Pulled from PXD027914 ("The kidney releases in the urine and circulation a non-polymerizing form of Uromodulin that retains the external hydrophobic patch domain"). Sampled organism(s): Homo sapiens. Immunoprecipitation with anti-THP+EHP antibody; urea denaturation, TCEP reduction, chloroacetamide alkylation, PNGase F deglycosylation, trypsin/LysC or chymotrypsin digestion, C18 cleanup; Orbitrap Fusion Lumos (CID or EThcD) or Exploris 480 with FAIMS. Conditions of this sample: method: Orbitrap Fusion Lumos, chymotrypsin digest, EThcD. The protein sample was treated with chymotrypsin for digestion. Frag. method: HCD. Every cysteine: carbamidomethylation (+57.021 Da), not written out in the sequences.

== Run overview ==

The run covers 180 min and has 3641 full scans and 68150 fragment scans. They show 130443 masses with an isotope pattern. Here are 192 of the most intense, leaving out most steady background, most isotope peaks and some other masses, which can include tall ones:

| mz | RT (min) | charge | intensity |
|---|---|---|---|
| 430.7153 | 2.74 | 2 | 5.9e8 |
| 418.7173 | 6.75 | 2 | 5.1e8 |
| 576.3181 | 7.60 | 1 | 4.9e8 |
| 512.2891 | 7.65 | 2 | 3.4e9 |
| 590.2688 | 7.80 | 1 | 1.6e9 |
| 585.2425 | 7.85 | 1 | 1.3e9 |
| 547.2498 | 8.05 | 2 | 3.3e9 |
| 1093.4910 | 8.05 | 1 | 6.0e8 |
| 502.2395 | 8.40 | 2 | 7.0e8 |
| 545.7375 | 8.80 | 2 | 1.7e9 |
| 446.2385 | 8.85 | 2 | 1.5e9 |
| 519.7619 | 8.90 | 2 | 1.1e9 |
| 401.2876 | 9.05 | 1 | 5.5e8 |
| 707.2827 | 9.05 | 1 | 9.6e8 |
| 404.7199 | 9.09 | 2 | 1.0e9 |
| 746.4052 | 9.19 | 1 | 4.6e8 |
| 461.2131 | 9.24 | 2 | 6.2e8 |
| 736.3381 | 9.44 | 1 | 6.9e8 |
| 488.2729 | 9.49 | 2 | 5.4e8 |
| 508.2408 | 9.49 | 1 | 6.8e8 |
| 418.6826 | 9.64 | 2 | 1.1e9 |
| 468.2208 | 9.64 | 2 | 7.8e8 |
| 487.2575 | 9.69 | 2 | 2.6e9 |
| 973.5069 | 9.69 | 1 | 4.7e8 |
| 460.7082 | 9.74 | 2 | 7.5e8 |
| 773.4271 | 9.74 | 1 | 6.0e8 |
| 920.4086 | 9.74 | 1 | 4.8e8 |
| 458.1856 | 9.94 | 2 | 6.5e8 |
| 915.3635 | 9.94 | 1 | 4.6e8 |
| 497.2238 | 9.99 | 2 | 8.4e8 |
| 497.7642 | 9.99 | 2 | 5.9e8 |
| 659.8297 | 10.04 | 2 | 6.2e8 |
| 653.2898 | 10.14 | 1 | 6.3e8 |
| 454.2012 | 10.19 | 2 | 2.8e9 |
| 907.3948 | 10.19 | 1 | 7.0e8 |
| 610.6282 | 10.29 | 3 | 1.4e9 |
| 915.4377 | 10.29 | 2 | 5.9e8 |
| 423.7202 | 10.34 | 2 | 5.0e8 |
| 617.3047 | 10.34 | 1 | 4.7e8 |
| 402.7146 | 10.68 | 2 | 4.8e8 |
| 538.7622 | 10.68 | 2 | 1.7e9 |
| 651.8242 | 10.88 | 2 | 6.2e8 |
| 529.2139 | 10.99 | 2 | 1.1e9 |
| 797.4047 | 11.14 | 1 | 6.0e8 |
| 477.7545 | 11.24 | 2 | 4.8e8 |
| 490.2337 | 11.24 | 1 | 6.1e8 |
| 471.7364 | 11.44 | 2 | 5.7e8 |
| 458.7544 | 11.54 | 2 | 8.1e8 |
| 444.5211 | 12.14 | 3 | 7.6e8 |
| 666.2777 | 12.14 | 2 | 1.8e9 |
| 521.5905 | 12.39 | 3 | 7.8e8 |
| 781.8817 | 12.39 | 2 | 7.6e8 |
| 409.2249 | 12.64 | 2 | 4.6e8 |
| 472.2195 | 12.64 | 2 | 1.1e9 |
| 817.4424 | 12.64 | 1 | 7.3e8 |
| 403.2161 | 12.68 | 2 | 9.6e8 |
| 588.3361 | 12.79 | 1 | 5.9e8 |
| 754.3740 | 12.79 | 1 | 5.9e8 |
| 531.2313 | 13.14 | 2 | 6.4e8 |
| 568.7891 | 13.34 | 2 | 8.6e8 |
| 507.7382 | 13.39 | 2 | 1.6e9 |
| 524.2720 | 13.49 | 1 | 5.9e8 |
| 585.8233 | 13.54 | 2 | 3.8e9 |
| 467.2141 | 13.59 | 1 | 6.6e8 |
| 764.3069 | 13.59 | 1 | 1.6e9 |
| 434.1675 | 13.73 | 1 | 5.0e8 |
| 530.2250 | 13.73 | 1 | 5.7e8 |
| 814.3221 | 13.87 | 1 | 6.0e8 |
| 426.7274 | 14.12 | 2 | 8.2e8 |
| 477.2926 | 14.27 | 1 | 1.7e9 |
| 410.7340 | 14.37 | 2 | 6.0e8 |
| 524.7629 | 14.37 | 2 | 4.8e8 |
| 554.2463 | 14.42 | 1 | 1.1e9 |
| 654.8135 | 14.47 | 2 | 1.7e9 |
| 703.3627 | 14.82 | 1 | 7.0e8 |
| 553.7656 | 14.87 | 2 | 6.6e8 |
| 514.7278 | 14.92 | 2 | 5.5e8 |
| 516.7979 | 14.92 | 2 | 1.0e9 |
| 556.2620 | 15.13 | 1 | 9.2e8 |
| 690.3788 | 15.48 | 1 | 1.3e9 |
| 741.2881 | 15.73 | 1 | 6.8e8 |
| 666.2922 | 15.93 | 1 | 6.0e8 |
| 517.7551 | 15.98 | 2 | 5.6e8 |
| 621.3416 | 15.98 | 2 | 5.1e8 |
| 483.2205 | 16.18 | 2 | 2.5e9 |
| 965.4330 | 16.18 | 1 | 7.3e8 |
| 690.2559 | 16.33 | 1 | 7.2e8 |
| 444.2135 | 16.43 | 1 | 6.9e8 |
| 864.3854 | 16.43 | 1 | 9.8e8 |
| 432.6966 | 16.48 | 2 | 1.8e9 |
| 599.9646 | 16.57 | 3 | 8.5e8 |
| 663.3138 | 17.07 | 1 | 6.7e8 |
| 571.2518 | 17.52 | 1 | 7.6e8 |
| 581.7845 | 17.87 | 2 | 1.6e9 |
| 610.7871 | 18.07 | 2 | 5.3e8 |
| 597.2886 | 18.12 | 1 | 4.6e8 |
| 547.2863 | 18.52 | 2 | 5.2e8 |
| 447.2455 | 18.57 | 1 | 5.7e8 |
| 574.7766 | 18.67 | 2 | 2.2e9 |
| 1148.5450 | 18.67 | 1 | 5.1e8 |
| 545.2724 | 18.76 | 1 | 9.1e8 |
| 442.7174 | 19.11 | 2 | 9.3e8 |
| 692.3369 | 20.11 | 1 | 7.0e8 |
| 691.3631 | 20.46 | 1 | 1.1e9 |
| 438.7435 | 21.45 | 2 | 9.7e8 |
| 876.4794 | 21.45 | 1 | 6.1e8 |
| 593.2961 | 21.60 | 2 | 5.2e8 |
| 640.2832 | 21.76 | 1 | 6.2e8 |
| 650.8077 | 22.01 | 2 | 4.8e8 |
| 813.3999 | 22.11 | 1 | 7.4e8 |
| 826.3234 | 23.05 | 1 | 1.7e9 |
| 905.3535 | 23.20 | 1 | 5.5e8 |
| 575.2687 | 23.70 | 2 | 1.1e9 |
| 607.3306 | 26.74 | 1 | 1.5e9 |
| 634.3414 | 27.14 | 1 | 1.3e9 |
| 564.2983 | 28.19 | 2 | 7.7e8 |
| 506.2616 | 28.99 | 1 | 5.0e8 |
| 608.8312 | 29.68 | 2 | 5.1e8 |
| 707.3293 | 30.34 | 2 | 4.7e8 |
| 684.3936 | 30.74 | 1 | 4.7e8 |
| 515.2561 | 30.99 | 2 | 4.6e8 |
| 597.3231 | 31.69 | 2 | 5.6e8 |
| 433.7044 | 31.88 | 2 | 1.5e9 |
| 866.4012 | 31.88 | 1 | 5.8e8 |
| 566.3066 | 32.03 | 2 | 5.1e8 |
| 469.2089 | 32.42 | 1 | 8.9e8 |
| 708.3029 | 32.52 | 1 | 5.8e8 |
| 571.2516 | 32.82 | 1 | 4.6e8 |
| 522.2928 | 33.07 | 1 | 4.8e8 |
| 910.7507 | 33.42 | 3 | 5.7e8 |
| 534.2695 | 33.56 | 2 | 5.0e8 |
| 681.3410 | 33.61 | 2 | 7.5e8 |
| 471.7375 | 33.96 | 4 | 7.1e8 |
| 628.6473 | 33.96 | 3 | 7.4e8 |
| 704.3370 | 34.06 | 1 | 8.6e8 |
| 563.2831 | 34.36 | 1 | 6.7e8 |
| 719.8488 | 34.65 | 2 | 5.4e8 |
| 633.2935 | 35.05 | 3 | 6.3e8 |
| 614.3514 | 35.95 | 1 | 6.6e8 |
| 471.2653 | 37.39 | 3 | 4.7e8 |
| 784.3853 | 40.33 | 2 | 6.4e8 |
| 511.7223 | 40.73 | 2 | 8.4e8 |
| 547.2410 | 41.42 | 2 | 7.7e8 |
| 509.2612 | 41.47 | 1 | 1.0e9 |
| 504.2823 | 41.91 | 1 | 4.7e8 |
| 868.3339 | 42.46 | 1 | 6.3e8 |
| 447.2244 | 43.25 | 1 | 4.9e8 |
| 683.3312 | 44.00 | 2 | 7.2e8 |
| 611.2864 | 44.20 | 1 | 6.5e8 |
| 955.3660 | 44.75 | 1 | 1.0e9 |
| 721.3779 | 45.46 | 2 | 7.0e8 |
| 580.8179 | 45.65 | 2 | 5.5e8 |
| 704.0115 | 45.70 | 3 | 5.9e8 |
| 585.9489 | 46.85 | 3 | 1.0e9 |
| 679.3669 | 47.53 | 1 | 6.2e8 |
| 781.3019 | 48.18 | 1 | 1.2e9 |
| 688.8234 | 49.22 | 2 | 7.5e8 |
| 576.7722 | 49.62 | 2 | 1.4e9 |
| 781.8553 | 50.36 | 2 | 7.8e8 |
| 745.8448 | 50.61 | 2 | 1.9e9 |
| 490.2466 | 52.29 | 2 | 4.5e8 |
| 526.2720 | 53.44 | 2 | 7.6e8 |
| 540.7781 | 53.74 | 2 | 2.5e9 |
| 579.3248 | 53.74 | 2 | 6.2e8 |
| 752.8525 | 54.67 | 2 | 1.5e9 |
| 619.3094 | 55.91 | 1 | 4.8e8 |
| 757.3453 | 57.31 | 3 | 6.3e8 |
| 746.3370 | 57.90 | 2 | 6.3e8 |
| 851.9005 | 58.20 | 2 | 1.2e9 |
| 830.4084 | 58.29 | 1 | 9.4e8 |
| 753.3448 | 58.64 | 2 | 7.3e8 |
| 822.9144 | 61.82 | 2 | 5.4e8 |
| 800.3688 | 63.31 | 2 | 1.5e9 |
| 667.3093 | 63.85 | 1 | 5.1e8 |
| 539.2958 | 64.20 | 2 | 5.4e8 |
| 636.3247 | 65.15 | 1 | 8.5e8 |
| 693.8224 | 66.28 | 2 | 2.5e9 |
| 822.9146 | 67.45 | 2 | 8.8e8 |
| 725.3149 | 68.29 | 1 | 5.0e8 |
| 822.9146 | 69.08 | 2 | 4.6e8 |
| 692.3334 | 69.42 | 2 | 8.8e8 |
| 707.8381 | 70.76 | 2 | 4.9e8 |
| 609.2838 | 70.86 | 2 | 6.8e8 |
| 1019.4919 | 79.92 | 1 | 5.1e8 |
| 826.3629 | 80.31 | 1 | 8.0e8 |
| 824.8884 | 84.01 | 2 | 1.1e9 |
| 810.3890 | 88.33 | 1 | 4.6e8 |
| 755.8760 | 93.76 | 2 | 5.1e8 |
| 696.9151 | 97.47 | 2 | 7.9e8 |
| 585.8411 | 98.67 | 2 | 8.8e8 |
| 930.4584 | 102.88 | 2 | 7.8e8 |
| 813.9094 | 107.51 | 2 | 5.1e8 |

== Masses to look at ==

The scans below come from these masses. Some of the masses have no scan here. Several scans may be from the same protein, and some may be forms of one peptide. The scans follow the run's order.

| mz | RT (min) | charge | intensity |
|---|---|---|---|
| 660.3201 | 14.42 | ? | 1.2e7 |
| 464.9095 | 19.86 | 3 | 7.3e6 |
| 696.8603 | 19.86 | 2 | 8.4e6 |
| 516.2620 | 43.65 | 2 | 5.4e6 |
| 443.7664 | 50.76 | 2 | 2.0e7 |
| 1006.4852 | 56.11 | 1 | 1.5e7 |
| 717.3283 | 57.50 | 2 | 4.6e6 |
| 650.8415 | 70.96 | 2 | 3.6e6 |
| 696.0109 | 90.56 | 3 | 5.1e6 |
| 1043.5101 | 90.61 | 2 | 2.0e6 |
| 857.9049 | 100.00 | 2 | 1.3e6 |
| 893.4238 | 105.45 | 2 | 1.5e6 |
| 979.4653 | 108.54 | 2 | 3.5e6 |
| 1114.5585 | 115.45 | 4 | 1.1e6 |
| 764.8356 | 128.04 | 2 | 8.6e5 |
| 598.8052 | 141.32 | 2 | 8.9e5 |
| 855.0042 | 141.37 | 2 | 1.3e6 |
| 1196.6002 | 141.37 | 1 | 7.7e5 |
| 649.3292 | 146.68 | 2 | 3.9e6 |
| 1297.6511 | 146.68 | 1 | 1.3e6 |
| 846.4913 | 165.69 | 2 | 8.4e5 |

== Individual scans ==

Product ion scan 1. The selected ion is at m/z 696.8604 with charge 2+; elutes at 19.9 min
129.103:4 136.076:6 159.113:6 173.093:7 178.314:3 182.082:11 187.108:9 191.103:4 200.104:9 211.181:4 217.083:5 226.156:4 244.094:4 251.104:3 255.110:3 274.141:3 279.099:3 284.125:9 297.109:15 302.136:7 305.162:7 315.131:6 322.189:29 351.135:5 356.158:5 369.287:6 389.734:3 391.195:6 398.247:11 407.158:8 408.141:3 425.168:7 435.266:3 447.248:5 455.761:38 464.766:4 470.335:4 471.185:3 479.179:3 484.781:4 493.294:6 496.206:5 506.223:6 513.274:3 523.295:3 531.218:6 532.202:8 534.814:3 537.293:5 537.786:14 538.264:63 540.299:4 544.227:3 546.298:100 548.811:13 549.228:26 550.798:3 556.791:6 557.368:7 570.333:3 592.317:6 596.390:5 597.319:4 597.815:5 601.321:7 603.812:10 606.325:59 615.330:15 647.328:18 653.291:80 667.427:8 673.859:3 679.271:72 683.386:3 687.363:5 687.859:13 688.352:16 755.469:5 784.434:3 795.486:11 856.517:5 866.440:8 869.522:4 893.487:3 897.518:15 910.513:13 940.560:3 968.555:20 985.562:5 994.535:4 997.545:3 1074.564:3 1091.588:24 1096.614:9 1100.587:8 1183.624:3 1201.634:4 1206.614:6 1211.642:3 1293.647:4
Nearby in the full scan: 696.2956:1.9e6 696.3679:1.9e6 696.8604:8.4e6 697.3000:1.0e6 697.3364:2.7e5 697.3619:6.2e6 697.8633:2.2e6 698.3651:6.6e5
Assigned peaks: 136.076 imm. Y; 159.113 a2; 182.082 y1; 187.108 b2; 200.104 internal-AQ; 226.156 internal-PK; 244.094 internal-QD; 274.141 a3; 279.099 y2-H2O; 284.125 b3-H2O; 297.109 y2; 302.136 b3; 315.131 internal-AQD; 407.158 y3-H2O; 408.141 y3-NH3; 425.168 y3; 479.179 y4-NH3; 484.781 b9^2; 496.206 y4; 537.293 y9-H2O^2; 537.786 y9-NH3^2; 540.299 b10-NH3^2; 546.298 y9^2; 548.811 b10^2; 596.390 internal-PKRTI; 597.319 b11-H2O^2; 597.815 b11-NH3^2; 603.812 y10^2; 606.325 b11^2; 647.328 y11^2; 667.427 internal-PKRTIA; 683.386 b6; 687.859 prec-H2O^2; 688.352 prec-NH3^2; 784.434 b7; 866.440 y7; 869.522 a8; 897.518 b8; 940.560 a9; 968.555 b9; 994.535 y8; 1074.564 y9-NH3; 1091.588 y9; 1096.614 b10; 1206.614 y10; 1211.642 b11; 1293.647 y11
Best candidate: VSDPKRTIAQDY (high)
From: Peroxiredoxin-1 (PRDX1, Q06830)

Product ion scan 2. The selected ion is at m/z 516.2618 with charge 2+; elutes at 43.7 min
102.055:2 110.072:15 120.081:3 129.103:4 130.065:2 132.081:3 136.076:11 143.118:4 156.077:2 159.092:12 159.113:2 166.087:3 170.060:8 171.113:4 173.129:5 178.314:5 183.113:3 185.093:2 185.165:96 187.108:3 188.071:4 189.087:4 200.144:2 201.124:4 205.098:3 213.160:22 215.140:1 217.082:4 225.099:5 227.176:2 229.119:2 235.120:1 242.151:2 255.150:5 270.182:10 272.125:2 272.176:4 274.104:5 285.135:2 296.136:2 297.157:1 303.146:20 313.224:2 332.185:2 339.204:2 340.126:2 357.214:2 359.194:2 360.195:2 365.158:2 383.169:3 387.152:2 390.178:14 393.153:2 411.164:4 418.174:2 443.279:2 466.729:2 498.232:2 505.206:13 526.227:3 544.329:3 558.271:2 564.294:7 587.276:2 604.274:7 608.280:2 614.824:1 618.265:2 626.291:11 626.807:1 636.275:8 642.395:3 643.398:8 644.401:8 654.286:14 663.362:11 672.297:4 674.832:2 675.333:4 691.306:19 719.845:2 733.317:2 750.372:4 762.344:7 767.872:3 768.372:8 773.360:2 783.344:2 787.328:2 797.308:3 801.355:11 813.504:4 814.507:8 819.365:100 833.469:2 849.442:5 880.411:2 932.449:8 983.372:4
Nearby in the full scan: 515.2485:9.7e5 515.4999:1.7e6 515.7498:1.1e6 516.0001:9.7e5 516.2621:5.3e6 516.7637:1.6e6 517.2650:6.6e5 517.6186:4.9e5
Assigned peaks: 110.072 imm. H; 120.081 imm. F; 143.118 internal-IG-CO; 159.113 internal-SV-CO; 166.087 y1; 171.113 internal-IG; 185.165 a2; 187.108 internal-SV; 213.160 b2; 225.099 internal-SH; 242.151 internal-IGA; 270.182 b3; 285.135 y2-H2O; 303.146 y2; 340.126 internal-DSH; 390.178 y3; 466.729 y9^2; 505.206 y4; 604.274 y5; 691.306 y6; 762.344 y7; 801.355 y8-H2O; 819.365 y8; 932.449 y9
Best candidate: VIGASVDSHF (high)
From: Peroxiredoxin-1 (PRDX1, Q06830)

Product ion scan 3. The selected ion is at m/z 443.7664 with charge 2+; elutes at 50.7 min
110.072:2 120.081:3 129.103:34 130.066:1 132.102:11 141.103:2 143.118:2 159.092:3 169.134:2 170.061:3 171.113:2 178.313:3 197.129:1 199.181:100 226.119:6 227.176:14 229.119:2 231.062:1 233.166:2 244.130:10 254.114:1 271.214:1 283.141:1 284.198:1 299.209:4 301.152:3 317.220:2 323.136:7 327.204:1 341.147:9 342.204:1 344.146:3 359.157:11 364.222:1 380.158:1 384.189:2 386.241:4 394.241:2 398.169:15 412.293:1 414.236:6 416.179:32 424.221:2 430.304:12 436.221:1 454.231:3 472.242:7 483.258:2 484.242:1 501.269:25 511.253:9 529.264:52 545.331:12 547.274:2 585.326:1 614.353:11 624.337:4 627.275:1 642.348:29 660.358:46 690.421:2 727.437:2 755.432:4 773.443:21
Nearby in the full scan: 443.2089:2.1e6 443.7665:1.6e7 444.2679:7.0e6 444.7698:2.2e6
Assigned peaks: 132.102 y1; 143.118 internal-GI-CO; 171.113 internal-GI; 199.181 a2; 227.176 b2; 229.119 internal-ID; 231.062 internal-DD; 244.130 internal-DK; 284.198 y3-H2O; 299.209 internal-KGI; 301.152 internal-DKG; 342.204 b3; 344.146 internal-IDD; 359.157 internal-DDK; 412.293 y4-H2O; 414.236 internal-DKGI; 416.179 internal-DDKG; 430.304 y4; 472.242 internal-IDDK; 545.331 y5; 585.326 b5; 614.353 a6; 624.337 b6-H2O; 642.348 b6; 660.358 y6; 727.437 a7; 755.432 b7; 773.443 y7
Best candidate: IIDDKGIL (high)
From: Peroxiredoxin-1 (PRDX1, Q06830) (or a close relative)

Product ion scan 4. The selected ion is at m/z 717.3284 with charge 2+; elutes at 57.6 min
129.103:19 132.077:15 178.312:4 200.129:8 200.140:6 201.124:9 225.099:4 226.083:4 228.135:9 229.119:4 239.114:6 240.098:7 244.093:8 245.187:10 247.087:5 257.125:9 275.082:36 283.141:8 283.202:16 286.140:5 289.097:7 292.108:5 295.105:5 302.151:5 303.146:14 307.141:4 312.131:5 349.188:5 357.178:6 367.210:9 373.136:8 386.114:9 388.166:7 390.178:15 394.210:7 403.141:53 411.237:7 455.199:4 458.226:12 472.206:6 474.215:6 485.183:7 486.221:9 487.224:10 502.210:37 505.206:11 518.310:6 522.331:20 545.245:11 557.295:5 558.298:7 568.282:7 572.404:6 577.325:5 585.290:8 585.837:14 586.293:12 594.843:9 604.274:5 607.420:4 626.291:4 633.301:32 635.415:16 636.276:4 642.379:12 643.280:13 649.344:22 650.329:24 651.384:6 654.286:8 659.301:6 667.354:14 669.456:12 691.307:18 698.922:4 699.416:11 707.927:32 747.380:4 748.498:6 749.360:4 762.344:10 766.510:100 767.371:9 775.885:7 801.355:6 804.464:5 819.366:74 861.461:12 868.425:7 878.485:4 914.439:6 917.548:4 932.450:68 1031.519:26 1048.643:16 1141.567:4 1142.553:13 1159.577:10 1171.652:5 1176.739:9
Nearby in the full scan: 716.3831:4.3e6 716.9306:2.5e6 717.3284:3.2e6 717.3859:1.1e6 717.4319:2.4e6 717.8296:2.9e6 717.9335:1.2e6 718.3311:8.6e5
Relative to scan 2, this peptide measures about 402.13 Da heavier. Shared peaks include scan 2's y2, y3, y4, y5, y6, y7, y8 and y9.
Assigned peaks: 247.087 a2; 275.082 b2; 303.146 y2; 386.114 b3-NH3; 388.166 internal-CQV; 390.178 y3; 403.141 b3; 474.215 a4; 485.183 b4-NH3; 502.210 b4; 505.206 y4; 604.274 y5; 691.307 y6; 762.344 y7; 801.355 y8-H2O; 819.366 y8; 914.439 y9-H2O; 932.450 y9; 1031.519 y10; 1141.567 y11-H2O; 1142.553 y11-NH3; 1159.577 y11
Best candidate: NCQVIGASVDSHF (high)
From: Peroxiredoxin-1 (PRDX1, Q06830)

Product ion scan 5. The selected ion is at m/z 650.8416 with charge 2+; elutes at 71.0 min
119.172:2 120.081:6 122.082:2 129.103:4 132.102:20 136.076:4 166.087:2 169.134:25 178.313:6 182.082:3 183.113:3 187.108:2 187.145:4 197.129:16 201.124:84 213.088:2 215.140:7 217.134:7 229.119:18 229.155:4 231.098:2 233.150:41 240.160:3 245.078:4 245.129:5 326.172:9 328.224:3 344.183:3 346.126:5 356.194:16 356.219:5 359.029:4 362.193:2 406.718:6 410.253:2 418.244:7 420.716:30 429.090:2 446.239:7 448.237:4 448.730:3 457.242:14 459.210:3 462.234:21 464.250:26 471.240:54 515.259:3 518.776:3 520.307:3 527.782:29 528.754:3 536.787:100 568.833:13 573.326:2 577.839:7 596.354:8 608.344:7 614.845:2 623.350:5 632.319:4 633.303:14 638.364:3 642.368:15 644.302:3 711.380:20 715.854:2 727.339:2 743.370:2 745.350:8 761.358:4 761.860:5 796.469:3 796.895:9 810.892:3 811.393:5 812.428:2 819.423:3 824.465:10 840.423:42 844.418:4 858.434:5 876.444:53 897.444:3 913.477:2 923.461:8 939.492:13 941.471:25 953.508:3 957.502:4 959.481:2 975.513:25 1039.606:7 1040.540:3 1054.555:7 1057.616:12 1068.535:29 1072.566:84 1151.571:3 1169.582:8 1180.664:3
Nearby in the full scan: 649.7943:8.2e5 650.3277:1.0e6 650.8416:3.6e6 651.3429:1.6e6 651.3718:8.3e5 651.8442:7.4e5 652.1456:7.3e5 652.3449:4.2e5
Assigned peaks: 132.102 y1; 169.134 internal-PV-CO; 187.108 internal-SV; 197.129 internal-PV; 201.124 a2; 213.088 internal-ET-H2O; 215.140 y2-H2O; 229.119 b2; 231.098 internal-ET; 233.150 y2; 245.078 internal-DE; 326.172 b3; 344.183 y3-H2O; 346.126 internal-DET; 362.193 y3; 410.253 internal-PVGR; 459.210 y4-H2O; 464.250 b5-H2O; 527.782 y10-H2O^2; 536.787 y10^2; 596.354 internal-PVGRSV; 638.364 b6; 796.469 a8; 819.423 y7; 824.465 b8; 858.434 y8-H2O; 876.444 y8; 939.492 b9; 957.502 y9-H2O; 975.513 y9; 1040.540 a10; 1054.555 y10-H2O; 1068.535 b10; 1072.566 y10; 1151.571 b11-H2O; 1169.582 b11
Best candidate: DLPVGRSVDETL (high)
From: Peroxiredoxin-1 (PRDX1, Q06830) (or a close relative)

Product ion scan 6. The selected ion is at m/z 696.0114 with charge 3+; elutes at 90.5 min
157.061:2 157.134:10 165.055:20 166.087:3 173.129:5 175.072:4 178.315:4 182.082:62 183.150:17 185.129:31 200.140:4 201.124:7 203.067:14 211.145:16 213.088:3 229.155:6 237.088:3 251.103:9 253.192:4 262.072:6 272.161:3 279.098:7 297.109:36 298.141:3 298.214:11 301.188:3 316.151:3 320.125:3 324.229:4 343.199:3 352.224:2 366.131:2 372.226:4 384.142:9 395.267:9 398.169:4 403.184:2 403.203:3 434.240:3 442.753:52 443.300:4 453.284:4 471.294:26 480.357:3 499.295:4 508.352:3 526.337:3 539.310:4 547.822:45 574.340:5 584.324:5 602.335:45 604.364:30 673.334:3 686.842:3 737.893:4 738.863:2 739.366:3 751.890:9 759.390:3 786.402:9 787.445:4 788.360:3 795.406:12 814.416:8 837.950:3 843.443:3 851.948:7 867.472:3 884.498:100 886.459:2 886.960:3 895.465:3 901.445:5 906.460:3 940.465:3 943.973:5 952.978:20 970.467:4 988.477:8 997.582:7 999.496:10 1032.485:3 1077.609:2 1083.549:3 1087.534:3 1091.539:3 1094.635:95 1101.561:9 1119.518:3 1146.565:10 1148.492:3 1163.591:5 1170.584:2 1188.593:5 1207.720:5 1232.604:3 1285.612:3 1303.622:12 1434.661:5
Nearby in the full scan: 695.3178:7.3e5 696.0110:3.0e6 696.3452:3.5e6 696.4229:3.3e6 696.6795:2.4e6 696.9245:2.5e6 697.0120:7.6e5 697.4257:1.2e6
Assigned peaks: 182.082 y1; 200.140 b2; 272.161 internal-TAV; 279.098 y2-H2O; 297.109 y2; 298.141 internal-DIS-H2O; 301.188 b3; 316.151 internal-DIS; 343.199 internal-ATAV; 366.131 y3-H2O; 372.226 b4; 384.142 y3; 398.169 internal-PDGQ; 403.184 internal-SLSD; 403.203 internal-TAVM; 443.300 a5; 453.284 b5-H2O; 471.294 b5; 574.340 a6; 584.324 b6-H2O; 602.335 b6; 673.334 internal-PDGQFK; 751.890 b14^2; 786.402 b15-H2O^2; 795.406 b15^2; 814.416 b8; 851.948 b16^2; 886.459 b17-H2O^2; 886.960 b17-NH3^2; 895.465 b17^2; 940.465 y8; 943.973 b18-H2O^2; 952.978 b18^2; 970.467 y18-H2O^2; 999.496 b10; 1087.534 y9; 1146.565 b11
Best candidate: KATAVMPDGQFKDISLSDY (high)
From: Peroxiredoxin-1 (PRDX1, Q06830)

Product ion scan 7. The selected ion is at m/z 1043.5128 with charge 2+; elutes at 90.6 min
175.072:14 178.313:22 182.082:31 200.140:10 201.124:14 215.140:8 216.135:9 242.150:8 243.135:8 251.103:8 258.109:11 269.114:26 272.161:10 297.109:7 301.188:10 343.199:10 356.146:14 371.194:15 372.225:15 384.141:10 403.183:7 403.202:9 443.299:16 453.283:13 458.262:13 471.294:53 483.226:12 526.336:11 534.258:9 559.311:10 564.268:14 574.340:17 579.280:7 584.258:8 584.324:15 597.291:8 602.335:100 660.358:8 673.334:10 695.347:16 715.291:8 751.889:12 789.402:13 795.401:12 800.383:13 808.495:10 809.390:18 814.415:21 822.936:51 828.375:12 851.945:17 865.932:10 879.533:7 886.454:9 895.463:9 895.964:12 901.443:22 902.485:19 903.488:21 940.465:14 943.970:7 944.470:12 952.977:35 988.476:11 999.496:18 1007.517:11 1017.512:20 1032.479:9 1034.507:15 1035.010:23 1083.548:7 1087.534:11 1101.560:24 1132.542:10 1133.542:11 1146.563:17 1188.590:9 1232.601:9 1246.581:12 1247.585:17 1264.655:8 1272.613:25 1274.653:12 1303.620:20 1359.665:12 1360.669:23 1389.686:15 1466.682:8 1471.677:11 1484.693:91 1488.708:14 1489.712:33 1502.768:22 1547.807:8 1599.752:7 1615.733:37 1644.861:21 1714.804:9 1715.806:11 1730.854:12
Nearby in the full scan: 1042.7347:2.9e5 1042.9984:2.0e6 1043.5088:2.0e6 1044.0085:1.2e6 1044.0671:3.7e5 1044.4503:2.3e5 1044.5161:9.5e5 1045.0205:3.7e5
Same neutral mass as scan 6, in a different charge state and at about the same time. The peaks in common include that scan's b16^2, b17^2, b18^2, y1, y2, y3, y8 and y9.
Assigned peaks: 182.082 y1; 200.140 b2; 201.124 internal-IS; 272.161 internal-TAV; 297.109 y2; 301.188 b3; 343.199 internal-ATAV; 372.225 b4; 384.141 y3; 403.183 internal-SLSD; 403.202 internal-TAVM; 443.299 a5; 453.283 b5-H2O; 471.294 b5; 574.340 a6; 584.258 y5; 584.324 b6-H2O; 602.335 b6; 673.334 internal-PDGQFK; 695.347 b13^2; 751.889 b14^2; 795.401 b15^2; 814.415 b8; 851.945 b16^2; 886.454 b17-H2O^2; 895.463 b17^2; 895.964 b17^2 13C; 940.465 y8; 943.970 b18-H2O^2; 944.470 b18-NH3^2; 952.977 b18^2; 999.496 b10; 1034.507 prec-H2O^2; 1035.010 prec-NH3^2; 1087.534 y9; 1146.563 b11; 1272.613 y11; 1274.653 b12; 1389.686 b13; 1466.682 y13-H2O; 1484.693 y13; 1502.768 b14; 1615.733 y14; 1714.804 y15; 1715.806 y15 13C
Best candidate: KATAVMPDGQFKDISLSDY (high)
From: Peroxiredoxin-1 (PRDX1, Q06830)

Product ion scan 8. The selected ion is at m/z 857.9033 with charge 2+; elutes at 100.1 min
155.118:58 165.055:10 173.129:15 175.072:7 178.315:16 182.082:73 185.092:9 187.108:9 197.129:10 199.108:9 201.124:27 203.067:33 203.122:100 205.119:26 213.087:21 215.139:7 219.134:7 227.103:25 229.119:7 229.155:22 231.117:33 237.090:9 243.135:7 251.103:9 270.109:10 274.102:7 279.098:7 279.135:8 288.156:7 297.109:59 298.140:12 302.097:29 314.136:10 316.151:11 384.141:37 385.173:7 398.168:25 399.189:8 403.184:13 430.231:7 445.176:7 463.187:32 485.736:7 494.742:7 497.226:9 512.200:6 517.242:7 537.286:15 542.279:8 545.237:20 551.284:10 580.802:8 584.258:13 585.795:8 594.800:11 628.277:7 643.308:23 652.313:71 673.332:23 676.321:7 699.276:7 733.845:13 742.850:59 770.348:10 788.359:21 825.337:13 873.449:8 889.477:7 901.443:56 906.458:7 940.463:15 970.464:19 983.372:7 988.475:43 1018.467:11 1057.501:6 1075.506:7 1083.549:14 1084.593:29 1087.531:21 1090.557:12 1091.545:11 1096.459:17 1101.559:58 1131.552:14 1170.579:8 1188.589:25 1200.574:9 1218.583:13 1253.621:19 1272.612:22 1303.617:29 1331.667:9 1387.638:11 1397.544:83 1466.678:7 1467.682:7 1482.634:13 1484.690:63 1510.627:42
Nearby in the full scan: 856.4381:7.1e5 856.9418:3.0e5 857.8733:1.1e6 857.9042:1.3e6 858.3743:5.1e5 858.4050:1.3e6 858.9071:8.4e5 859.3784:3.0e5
Relative to scan 7, the neutral mass is about 371.22 Da lighter. Recurring here: scan 7's y1, y2, y3, y5, y8, y9, y11 and y13. Shifted by that mass: scan 7's b6 to 231.117 (b2 here), b10 to 628.277 (b6 here), b13 to 1018.467 (b9 here), b14 to 1131.552 (b10 here).
Assigned peaks: 182.082 y1; 203.122 a2; 231.117 b2; 270.109 internal-PDG; 279.098 y2-H2O; 288.156 internal-SLS; 297.109 y2; 298.140 internal-DIS-H2O; 316.151 internal-DIS; 384.141 y3; 398.168 internal-PDGQ; 403.184 internal-SLSD; 497.226 y4; 545.237 internal-PDGQF; 584.258 y5; 628.277 b6; 673.332 internal-PDGQFK; 733.845 y13-H2O^2; 742.850 y13^2; 940.463 y8; 1018.467 b9; 1087.531 y9; 1131.552 b10; 1200.574 b11-H2O; 1218.583 b11; 1272.612 y11; 1331.667 b12; 1387.638 y12; 1466.678 y13-H2O; 1467.682 y13-H2O 13C; 1484.690 y13
Best candidate: VMPDGQFKDISLSDY (high)
From: Peroxiredoxin-1 (PRDX1, Q06830)

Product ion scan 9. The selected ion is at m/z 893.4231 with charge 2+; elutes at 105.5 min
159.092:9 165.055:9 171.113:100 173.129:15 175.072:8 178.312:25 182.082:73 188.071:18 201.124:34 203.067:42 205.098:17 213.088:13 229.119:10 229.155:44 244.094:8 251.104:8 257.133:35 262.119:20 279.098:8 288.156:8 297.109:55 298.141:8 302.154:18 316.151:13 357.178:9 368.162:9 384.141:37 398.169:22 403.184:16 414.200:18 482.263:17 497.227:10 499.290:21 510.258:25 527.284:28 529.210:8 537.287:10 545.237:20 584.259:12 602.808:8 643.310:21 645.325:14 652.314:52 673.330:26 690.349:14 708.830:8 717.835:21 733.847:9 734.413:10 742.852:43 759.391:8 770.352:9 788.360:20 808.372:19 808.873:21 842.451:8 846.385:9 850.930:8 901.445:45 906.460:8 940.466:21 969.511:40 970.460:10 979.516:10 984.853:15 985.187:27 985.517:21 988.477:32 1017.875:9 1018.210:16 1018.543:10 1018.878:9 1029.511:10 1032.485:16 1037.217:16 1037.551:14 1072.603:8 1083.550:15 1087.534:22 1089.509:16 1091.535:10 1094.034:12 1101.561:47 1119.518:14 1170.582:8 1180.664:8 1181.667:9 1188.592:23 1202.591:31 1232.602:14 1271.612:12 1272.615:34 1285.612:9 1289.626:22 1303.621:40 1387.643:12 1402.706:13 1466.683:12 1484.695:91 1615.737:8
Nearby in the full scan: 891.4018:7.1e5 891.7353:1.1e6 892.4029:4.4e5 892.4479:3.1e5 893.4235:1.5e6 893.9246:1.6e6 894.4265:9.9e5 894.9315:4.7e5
Compared with scan 8, this peptide measures about 71.04 Da heavier. The peaks in common include that scan's y4, y5, y8, y9, y11, y12, y13 and y13^2. Moved by the same mass: that scan's b2 to 302.154 (b3 here), b9 to 1089.509 (b10 here), b10 to 1202.591 (b11 here), b11 to 1289.626 (b12 here), b12 to 1402.706 (b13 here).
Assigned peaks: 171.113 b2; 182.082 y1; 279.098 y2-H2O; 288.156 internal-SLS; 297.109 y2; 298.141 internal-DIS-H2O; 302.154 b3; 316.151 internal-DIS; 384.141 y3; 398.169 internal-PDGQ; 403.184 internal-SLSD; 497.227 y4; 545.237 internal-PDGQF; 584.259 y5; 673.330 internal-PDGQFK; 733.847 y13-H2O^2; 742.852 y13^2; 808.372 y14^2; 808.873 y14^2 13C; 846.385 b8; 940.466 y8; 1087.534 y9; 1089.509 b10; 1202.591 b11; 1271.612 b12-H2O; 1272.615 y11; 1289.626 b12; 1387.643 y12; 1402.706 b13; 1466.683 y13-H2O; 1484.695 y13; 1615.737 y14
Best candidate: AVMPDGQFKDISLSDY (high)
From: Peroxiredoxin-1 (PRDX1, Q06830)

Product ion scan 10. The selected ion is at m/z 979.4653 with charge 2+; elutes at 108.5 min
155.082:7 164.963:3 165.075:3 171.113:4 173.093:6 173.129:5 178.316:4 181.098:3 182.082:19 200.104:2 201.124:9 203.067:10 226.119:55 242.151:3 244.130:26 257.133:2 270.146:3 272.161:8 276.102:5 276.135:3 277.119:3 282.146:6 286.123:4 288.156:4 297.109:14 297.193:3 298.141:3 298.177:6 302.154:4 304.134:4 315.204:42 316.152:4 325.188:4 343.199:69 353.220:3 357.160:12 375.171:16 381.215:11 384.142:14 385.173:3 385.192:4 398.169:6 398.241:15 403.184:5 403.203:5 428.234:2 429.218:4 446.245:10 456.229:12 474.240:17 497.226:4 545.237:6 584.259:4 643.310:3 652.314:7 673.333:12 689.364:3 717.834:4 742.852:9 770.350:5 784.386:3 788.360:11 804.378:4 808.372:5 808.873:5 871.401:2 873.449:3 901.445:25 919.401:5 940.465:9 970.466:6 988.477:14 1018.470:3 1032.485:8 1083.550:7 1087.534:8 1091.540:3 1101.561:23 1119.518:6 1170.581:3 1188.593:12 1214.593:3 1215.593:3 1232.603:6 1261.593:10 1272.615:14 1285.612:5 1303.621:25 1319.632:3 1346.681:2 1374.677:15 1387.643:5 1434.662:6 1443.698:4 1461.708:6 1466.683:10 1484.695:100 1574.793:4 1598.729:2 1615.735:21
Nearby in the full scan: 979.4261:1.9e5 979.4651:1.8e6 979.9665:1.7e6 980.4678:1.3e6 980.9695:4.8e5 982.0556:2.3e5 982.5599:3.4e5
Relative to scan 7, this peptide measures about 128.09 Da lighter. Recurring here: that scan's y2, y3, y5, y8, y9, y11, y13 and y14. Shifted by that mass: scan 7's b3 to 173.093 (b2 here), b4 to 244.130 (b3 here), b5 to 343.199 (b4 here), b6 to 474.240 (b5 here), b10 to 871.401 (b9 here).
Assigned peaks: 155.082 b2-H2O; 171.113 internal-AV; 173.093 b2; 173.129 internal-IS-CO; 182.082 y1; 201.124 internal-IS; 203.067 internal-SD; 226.119 b3-H2O; 244.130 b3; 270.146 internal-SLS-H2O; 272.161 internal-TAV; 276.135 internal-QF; 288.156 internal-SLS; 297.109 y2; 298.141 internal-DIS-H2O; 302.154 internal-AVM; 315.204 a4; 316.152 internal-DIS; 325.188 b4-H2O; 343.199 b4; 384.142 y3; 398.169 internal-PDGQ; 403.184 internal-SLSD; 403.203 internal-TAVM; 446.245 a5; 456.229 b5-H2O; 474.240 b5; 497.226 y4; 545.237 internal-PDGQF; 584.259 y5; 673.333 internal-PDGQFK; 742.852 y13^2; 808.372 y14^2; 808.873 y14^2 13C; 871.401 b9; 940.465 y8; 970.466 prec-H2O^2; 1018.470 b10; 1087.534 y9; 1215.593 y10; 1261.593 b12; 1272.615 y11; 1346.681 a13; 1374.677 b13; 1387.643 y12; 1443.698 b14-H2O; 1461.708 b14; 1466.683 y13-H2O; 1484.695 y13; 1574.793 b15; 1615.735 y14
Best candidate: ATAVMPDGQFKDISLSDY (high)
From: Peroxiredoxin-1 (PRDX1, Q06830)

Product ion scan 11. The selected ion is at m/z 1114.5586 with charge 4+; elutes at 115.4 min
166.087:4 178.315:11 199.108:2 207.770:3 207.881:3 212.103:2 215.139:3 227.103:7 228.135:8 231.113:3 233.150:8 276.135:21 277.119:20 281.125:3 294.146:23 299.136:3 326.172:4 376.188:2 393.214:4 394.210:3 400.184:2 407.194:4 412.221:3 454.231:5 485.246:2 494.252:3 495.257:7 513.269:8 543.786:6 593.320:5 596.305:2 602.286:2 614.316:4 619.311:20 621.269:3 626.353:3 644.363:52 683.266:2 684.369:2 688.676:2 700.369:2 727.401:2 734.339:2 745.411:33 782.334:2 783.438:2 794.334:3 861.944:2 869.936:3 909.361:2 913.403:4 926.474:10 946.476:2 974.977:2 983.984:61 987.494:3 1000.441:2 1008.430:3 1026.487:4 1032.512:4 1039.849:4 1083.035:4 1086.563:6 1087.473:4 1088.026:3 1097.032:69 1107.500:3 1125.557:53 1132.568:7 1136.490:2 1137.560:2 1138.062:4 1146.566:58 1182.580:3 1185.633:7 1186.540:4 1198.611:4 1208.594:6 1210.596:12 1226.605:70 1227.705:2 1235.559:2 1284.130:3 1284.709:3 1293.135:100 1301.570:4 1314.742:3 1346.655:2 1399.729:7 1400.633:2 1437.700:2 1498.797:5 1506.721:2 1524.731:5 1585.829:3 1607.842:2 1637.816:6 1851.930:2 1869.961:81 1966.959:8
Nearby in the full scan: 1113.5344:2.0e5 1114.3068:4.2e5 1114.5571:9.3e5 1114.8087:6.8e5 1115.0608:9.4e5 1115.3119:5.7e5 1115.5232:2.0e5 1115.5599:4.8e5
Assigned peaks: 166.087 y1; 212.103 b3; 276.135 y2-H2O; 277.119 y2-NH3; 281.125 b4-H2O; 294.146 y2; 299.136 b4; 376.188 y3-NH3; 393.214 y3; 602.286 y5-NH3; 619.311 y5; 734.339 y6; 1000.441 y8; 1087.473 y9; 1186.540 y10; 1301.570 y11; 1400.633 y12
Best candidate: GGPSVFLFPPKPKDTLMISRTPEVTCVVVDVSHEDPEVQF as its M+1 isotope (fairly high)
From: Immunoglobulin heavy constant gamma 3 (IGHG3, P01860)

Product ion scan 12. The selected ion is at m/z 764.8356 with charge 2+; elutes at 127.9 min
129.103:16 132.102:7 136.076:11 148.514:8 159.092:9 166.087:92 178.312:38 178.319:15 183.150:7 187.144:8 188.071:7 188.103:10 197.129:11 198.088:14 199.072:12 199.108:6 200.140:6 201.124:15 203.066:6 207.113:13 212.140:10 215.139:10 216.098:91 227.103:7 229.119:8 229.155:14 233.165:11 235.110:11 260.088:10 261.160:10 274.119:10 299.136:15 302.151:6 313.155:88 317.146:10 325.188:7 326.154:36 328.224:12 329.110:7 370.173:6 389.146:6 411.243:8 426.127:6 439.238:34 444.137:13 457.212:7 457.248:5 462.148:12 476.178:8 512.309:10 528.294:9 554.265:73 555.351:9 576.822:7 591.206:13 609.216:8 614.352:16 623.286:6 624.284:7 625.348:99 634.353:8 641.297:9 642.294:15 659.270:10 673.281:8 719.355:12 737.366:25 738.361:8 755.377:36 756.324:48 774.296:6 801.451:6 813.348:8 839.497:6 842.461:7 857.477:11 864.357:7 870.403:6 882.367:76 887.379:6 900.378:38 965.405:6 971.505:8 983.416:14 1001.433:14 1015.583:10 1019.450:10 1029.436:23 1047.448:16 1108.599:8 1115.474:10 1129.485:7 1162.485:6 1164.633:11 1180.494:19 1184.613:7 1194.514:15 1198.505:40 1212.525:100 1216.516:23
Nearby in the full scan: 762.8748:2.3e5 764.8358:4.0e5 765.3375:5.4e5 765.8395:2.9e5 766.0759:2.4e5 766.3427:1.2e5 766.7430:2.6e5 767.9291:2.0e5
Assigned peaks: 166.087 y1; 188.103 a2; 198.088 b2-H2O; 199.072 b2-NH3; 199.108 internal-TP; 201.124 internal-LD-CO; 203.066 internal-DS; 207.113 internal-SF-CO; 216.098 b2; 229.119 internal-LD; 235.110 internal-SF; 260.088 internal-SDG; 299.136 b3-H2O; 313.155 y2; 317.146 b3; 326.154 internal-PPM; 439.238 internal-PPML; 457.212 y4; 554.265 internal-PPMLD; 624.284 b6-H2O; 641.297 internal-PPMLDS; 642.294 b6; 659.270 y6; 737.366 b7-H2O; 755.377 b7; 756.324 prec-NH3^2; 774.296 y7; 870.403 b8; 887.379 y8; 1115.474 y10; 1129.485 b11; 1194.514 y11-H2O; 1198.505 b12-H2O; 1212.525 y11; 1216.516 b12
Best candidate: NTTPPMLDSDGSFF (high)
From: Immunoglobulin heavy constant gamma 3 (IGHG3, P01860)

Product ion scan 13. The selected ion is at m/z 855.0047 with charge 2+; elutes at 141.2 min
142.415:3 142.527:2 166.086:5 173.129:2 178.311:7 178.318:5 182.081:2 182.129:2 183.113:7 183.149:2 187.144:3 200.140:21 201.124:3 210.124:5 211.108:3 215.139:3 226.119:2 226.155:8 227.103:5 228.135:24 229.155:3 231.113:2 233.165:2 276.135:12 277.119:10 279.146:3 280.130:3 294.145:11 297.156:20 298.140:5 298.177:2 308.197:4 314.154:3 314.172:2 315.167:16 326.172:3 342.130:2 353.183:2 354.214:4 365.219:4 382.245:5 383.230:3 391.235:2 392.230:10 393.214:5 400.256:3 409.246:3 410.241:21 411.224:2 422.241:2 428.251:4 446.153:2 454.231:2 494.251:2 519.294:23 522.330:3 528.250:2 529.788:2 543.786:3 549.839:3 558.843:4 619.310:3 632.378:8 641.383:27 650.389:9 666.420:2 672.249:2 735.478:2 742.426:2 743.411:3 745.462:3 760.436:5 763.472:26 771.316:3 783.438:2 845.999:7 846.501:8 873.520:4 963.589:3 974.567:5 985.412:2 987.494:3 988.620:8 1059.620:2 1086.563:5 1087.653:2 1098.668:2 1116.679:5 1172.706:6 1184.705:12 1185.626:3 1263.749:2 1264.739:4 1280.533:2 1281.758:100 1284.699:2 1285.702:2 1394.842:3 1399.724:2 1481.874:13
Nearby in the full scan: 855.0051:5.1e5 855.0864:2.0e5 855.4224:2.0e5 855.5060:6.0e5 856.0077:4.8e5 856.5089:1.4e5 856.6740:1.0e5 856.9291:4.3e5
Assigned peaks: 166.086 y1; 173.129 internal-SL-CO; 183.113 internal-SL-H2O; 187.144 internal-LT-CO; 200.140 a2; 201.124 internal-SL; 210.124 b2-H2O; 211.108 b2-NH3; 215.139 internal-LT; 226.155 internal-PK; 228.135 b2; 276.135 y2-H2O; 277.119 y2-NH3; 294.145 y2; 297.156 b3-H2O; 298.140 b3-NH3; 298.177 internal-SLP; 308.197 internal-LPP; 315.167 b3; 354.214 internal-PKQ; 400.256 a4; 409.246 internal-PPLT; 410.241 b4-H2O; 411.224 b4-NH3; 422.241 y3; 428.251 b4; 519.294 y4; 522.330 internal-PPLTI; 632.378 y5; 641.383 y11^2; 650.389 internal-PPLTIQ; 666.420 internal-PLTIQL; 743.411 y6-NH3; 760.436 y6; 845.999 prec-H2O^2; 846.501 prec-H2O^2 13C; 873.520 y7; 974.567 y8; 1059.620 b10-H2O; 1087.653 y9; 1172.706 b11-H2O; 1184.705 y10; 1263.749 y11-H2O; 1264.739 y11-NH3; 1281.758 y11; 1394.842 y12; 1481.874 y13
Best candidate: QVSLPPLTIQLPKQF (high)
From: Fibroleukin (FGL2, Q14314)

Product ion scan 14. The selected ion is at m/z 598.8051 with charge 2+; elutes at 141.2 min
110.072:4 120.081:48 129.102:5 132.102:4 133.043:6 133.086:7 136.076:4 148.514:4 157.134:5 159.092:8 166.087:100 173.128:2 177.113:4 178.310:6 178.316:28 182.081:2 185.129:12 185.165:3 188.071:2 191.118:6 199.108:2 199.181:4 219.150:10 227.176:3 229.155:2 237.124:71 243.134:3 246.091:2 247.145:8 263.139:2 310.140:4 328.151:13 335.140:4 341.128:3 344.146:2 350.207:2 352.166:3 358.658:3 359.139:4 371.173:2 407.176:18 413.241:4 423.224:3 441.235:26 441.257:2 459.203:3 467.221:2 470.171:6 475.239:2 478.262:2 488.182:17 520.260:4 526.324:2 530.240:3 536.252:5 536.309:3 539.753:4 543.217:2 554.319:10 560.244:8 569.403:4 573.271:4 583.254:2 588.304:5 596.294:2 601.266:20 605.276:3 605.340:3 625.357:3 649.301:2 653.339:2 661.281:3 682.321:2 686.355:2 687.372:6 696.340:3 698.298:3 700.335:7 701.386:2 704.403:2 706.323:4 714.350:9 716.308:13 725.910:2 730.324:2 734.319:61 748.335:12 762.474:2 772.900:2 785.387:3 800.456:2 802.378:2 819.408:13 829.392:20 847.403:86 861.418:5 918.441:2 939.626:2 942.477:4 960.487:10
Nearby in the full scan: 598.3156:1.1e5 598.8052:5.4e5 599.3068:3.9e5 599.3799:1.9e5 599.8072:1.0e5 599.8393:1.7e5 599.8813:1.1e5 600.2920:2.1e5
Assigned peaks: 120.081 imm. F; 133.043 imm. C(cam); 157.134 internal-IA-CO; 166.087 y1; 185.129 internal-IA; 199.108 internal-PT; 199.181 internal-II-CO; 219.150 a2; 227.176 internal-II; 237.124 y2; 243.134 internal-EI; 247.145 b2; 310.140 internal-PTE-H2O; 328.151 internal-PTE; 341.128 internal-CPT-H2O; 350.207 y3; 359.139 internal-CPT; 407.176 b3; 441.235 internal-PTEI; 488.182 internal-CPTE; 554.319 internal-PTEII; 605.276 b5; 625.357 internal-PTEIIA; 706.323 a6; 716.308 b6-H2O; 734.319 b6; 819.408 a7; 829.392 b7-H2O; 847.403 b7; 942.477 b8-H2O; 960.487 b8
Best candidate: FVCPTEIIAF (high)
From: Peroxiredoxin-1 (PRDX1, Q06830) (or a close relative)

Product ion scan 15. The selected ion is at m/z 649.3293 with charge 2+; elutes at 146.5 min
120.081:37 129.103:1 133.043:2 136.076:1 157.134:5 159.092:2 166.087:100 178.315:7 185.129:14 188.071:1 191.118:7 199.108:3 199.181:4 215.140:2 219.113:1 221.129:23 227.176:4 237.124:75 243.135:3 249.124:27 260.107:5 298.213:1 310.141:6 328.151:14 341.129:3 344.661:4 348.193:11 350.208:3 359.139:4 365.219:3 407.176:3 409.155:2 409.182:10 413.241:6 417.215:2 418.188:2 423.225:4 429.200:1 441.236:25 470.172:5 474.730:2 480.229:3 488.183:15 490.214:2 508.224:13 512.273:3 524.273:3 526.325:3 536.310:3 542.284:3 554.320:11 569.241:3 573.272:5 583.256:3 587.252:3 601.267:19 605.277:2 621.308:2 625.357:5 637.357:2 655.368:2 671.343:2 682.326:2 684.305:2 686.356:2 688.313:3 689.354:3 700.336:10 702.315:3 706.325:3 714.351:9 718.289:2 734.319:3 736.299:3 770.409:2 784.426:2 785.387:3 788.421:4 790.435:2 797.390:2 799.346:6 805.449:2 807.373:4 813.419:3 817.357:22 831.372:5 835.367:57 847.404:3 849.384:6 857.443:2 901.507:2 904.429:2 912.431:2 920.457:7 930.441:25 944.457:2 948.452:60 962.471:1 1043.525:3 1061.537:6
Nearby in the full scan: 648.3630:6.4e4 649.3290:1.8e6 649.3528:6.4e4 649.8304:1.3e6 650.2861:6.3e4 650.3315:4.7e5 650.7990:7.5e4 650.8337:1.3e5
Against scan 14, the neutral mass is about 101.05 Da heavier. The peaks in common include that scan's y1, y2 and y3. Shifted by that mass: scan 14's b2 to 348.193 (b3 here), b3 to 508.224 (b4 here), b5 to 706.325 (b6 here), b6 to 835.367 (b7 here), b7 to 948.452 (b8 here).
Assigned peaks: 120.081 imm. F; 133.043 imm. C(cam); 157.134 internal-IA-CO; 166.087 y1; 185.129 internal-IA; 199.108 internal-PT; 199.181 internal-II-CO; 215.140 internal-EI-CO; 219.113 y2-H2O; 221.129 a2; 227.176 internal-II; 237.124 y2; 243.135 internal-EI; 249.124 b2; 260.107 internal-VC; 298.213 internal-IIA; 310.141 internal-PTE-H2O; 328.151 internal-PTE; 341.129 internal-CPT-H2O; 348.193 b3; 350.208 y3; 359.139 internal-CPT; 407.176 internal-FVC; 441.236 internal-PTEI; 480.229 a4; 488.183 internal-CPTE; 490.214 b4-H2O; 508.224 b4; 554.320 internal-PTEII; 605.277 b5; 625.357 internal-PTEIIA; 688.313 b6-H2O; 706.325 b6; 790.435 y7; 807.373 a7; 817.357 b7-H2O; 835.367 b7; 920.457 a8; 930.441 b8-H2O; 948.452 b8; 1043.525 b9-H2O; 1061.537 b9
Best candidate: TFVCPTEIIAF (high)
From: Peroxiredoxin-1 (PRDX1, Q06830) (or a close relative)

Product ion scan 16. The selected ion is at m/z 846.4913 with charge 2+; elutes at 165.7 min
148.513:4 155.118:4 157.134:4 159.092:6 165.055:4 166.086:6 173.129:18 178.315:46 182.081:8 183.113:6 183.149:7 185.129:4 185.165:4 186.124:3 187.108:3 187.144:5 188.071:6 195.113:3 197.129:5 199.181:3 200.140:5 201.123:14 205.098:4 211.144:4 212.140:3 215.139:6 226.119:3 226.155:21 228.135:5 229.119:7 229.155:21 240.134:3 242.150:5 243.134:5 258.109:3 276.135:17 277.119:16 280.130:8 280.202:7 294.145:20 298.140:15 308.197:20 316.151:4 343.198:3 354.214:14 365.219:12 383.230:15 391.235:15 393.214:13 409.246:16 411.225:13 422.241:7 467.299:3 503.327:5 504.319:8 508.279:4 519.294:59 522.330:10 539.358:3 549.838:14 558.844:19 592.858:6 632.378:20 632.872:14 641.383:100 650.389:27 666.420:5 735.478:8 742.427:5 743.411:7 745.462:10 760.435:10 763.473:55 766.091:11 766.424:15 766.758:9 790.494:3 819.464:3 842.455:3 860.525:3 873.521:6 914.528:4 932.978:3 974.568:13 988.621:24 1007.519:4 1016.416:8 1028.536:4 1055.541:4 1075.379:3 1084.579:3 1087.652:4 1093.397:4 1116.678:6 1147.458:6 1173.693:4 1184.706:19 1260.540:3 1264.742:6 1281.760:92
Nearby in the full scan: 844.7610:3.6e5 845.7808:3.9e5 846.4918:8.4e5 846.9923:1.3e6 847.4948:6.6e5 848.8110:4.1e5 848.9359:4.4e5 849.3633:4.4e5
Against scan 13, the neutral mass is about 17.03 Da lighter. Shared peaks include that scan's y5, y6, y7, y8, y9, y10, y11 and y11^2. Shifted by that mass: that scan's b3 to 298.140, b4 to 411.225.
Assigned peaks: 166.086 y1; 173.129 internal-SL-CO; 183.113 a2; 183.149 internal-LP-CO; 187.108 internal-VS; 187.144 internal-LT-CO; 195.113 internal-PP; 197.129 internal-LT-H2O; 201.123 internal-SL; 211.144 internal-LP; 215.139 internal-LT; 226.155 internal-PK; 242.150 internal-IQ; 276.135 y2-H2O; 277.119 y2-NH3; 280.130 b3-H2O; 294.145 y2; 298.140 b3; 308.197 internal-LPP; 343.198 internal-TIQ; 354.214 internal-PKQ; 383.230 a4; 393.214 b4-H2O; 409.246 internal-PPLT; 411.225 b4; 422.241 y3; 467.299 internal-QLPK; 508.279 b5; 519.294 y4; 522.330 internal-PPLTI; 592.858 y10^2; 632.378 y5; 632.872 y11-NH3^2; 641.383 y11^2; 650.389 internal-PPLTIQ; 666.420 internal-PLTIQL; 743.411 y6-NH3; 760.435 y6; 819.464 b8; 873.521 y7; 974.568 y8; 1087.652 y9; 1173.693 b11; 1184.706 y10; 1264.742 y11-NH3; 1281.760 y11
Best candidate: [Gln->pyro-Glu]-QVSLPPLTIQLPKQF (high)
From: Fibroleukin (FGL2, Q14314)

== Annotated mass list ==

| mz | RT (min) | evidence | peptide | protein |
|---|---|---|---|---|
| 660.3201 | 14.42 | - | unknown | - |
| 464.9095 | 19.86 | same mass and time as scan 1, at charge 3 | VSDPKRTIAQDY | PRDX1 |
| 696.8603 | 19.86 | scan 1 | VSDPKRTIAQDY | PRDX1 |
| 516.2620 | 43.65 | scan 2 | VIGASVDSHF | PRDX1 |
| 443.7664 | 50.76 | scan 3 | IIDDKGIL | PRDX1 (or a close relative) |
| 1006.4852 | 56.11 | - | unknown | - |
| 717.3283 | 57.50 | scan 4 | NCQVIGASVDSHF | PRDX1 |
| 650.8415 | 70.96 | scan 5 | DLPVGRSVDETL | PRDX1 (or a close relative) |
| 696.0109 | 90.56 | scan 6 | KATAVMPDGQFKDISLSDY | PRDX1 |
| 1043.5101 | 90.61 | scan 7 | KATAVMPDGQFKDISLSDY | PRDX1 |
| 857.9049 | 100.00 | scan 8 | VMPDGQFKDISLSDY | PRDX1 |
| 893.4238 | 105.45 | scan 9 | AVMPDGQFKDISLSDY | PRDX1 |
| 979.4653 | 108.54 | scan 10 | ATAVMPDGQFKDISLSDY | PRDX1 |
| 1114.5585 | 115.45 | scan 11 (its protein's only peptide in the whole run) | GGPSVFLFPPKPKDTLMISRTPEVTCVVVDVSHEDPEVQF as its M+1 isotope | IGHG3 (rests on one peptide) |
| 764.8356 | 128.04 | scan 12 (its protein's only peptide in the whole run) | NTTPPMLDSDGSFF | IGHG3 (rests on one peptide) |
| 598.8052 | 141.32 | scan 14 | FVCPTEIIAF | PRDX1 (or a close relative) |
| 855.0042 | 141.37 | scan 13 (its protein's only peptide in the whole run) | QVSLPPLTIQLPKQF | FGL2 (rests on one peptide) |
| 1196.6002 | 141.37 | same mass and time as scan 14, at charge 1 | FVCPTEIIAF | PRDX1 (or a close relative) |
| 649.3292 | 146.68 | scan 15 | TFVCPTEIIAF | PRDX1 (or a close relative) |
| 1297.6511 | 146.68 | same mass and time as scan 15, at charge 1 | TFVCPTEIIAF | PRDX1 (or a close relative) |
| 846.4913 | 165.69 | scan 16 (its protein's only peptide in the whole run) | [Gln->pyro-Glu]-QVSLPPLTIQLPKQF | FGL2 (rests on one peptide) |

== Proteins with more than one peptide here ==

- Scans 1, 2, 3, 4, 5, 6, 7, 8, 9, 10, 14 and 15: 11 peptides of Peroxiredoxin-1 (PRDX1, Q06830). These scans cover residues 16-34, 49-59, 70-82, 105-116, 132-139 and 146-157 of its 199 residues. 4 of the peptides could also come from a close relative.
- Scans 11 and 12: 2 peptides of Immunoglobulin heavy constant gamma 3 (IGHG3, P01860). These scans cover residues 166-205 and 322-335 of its 446 residues.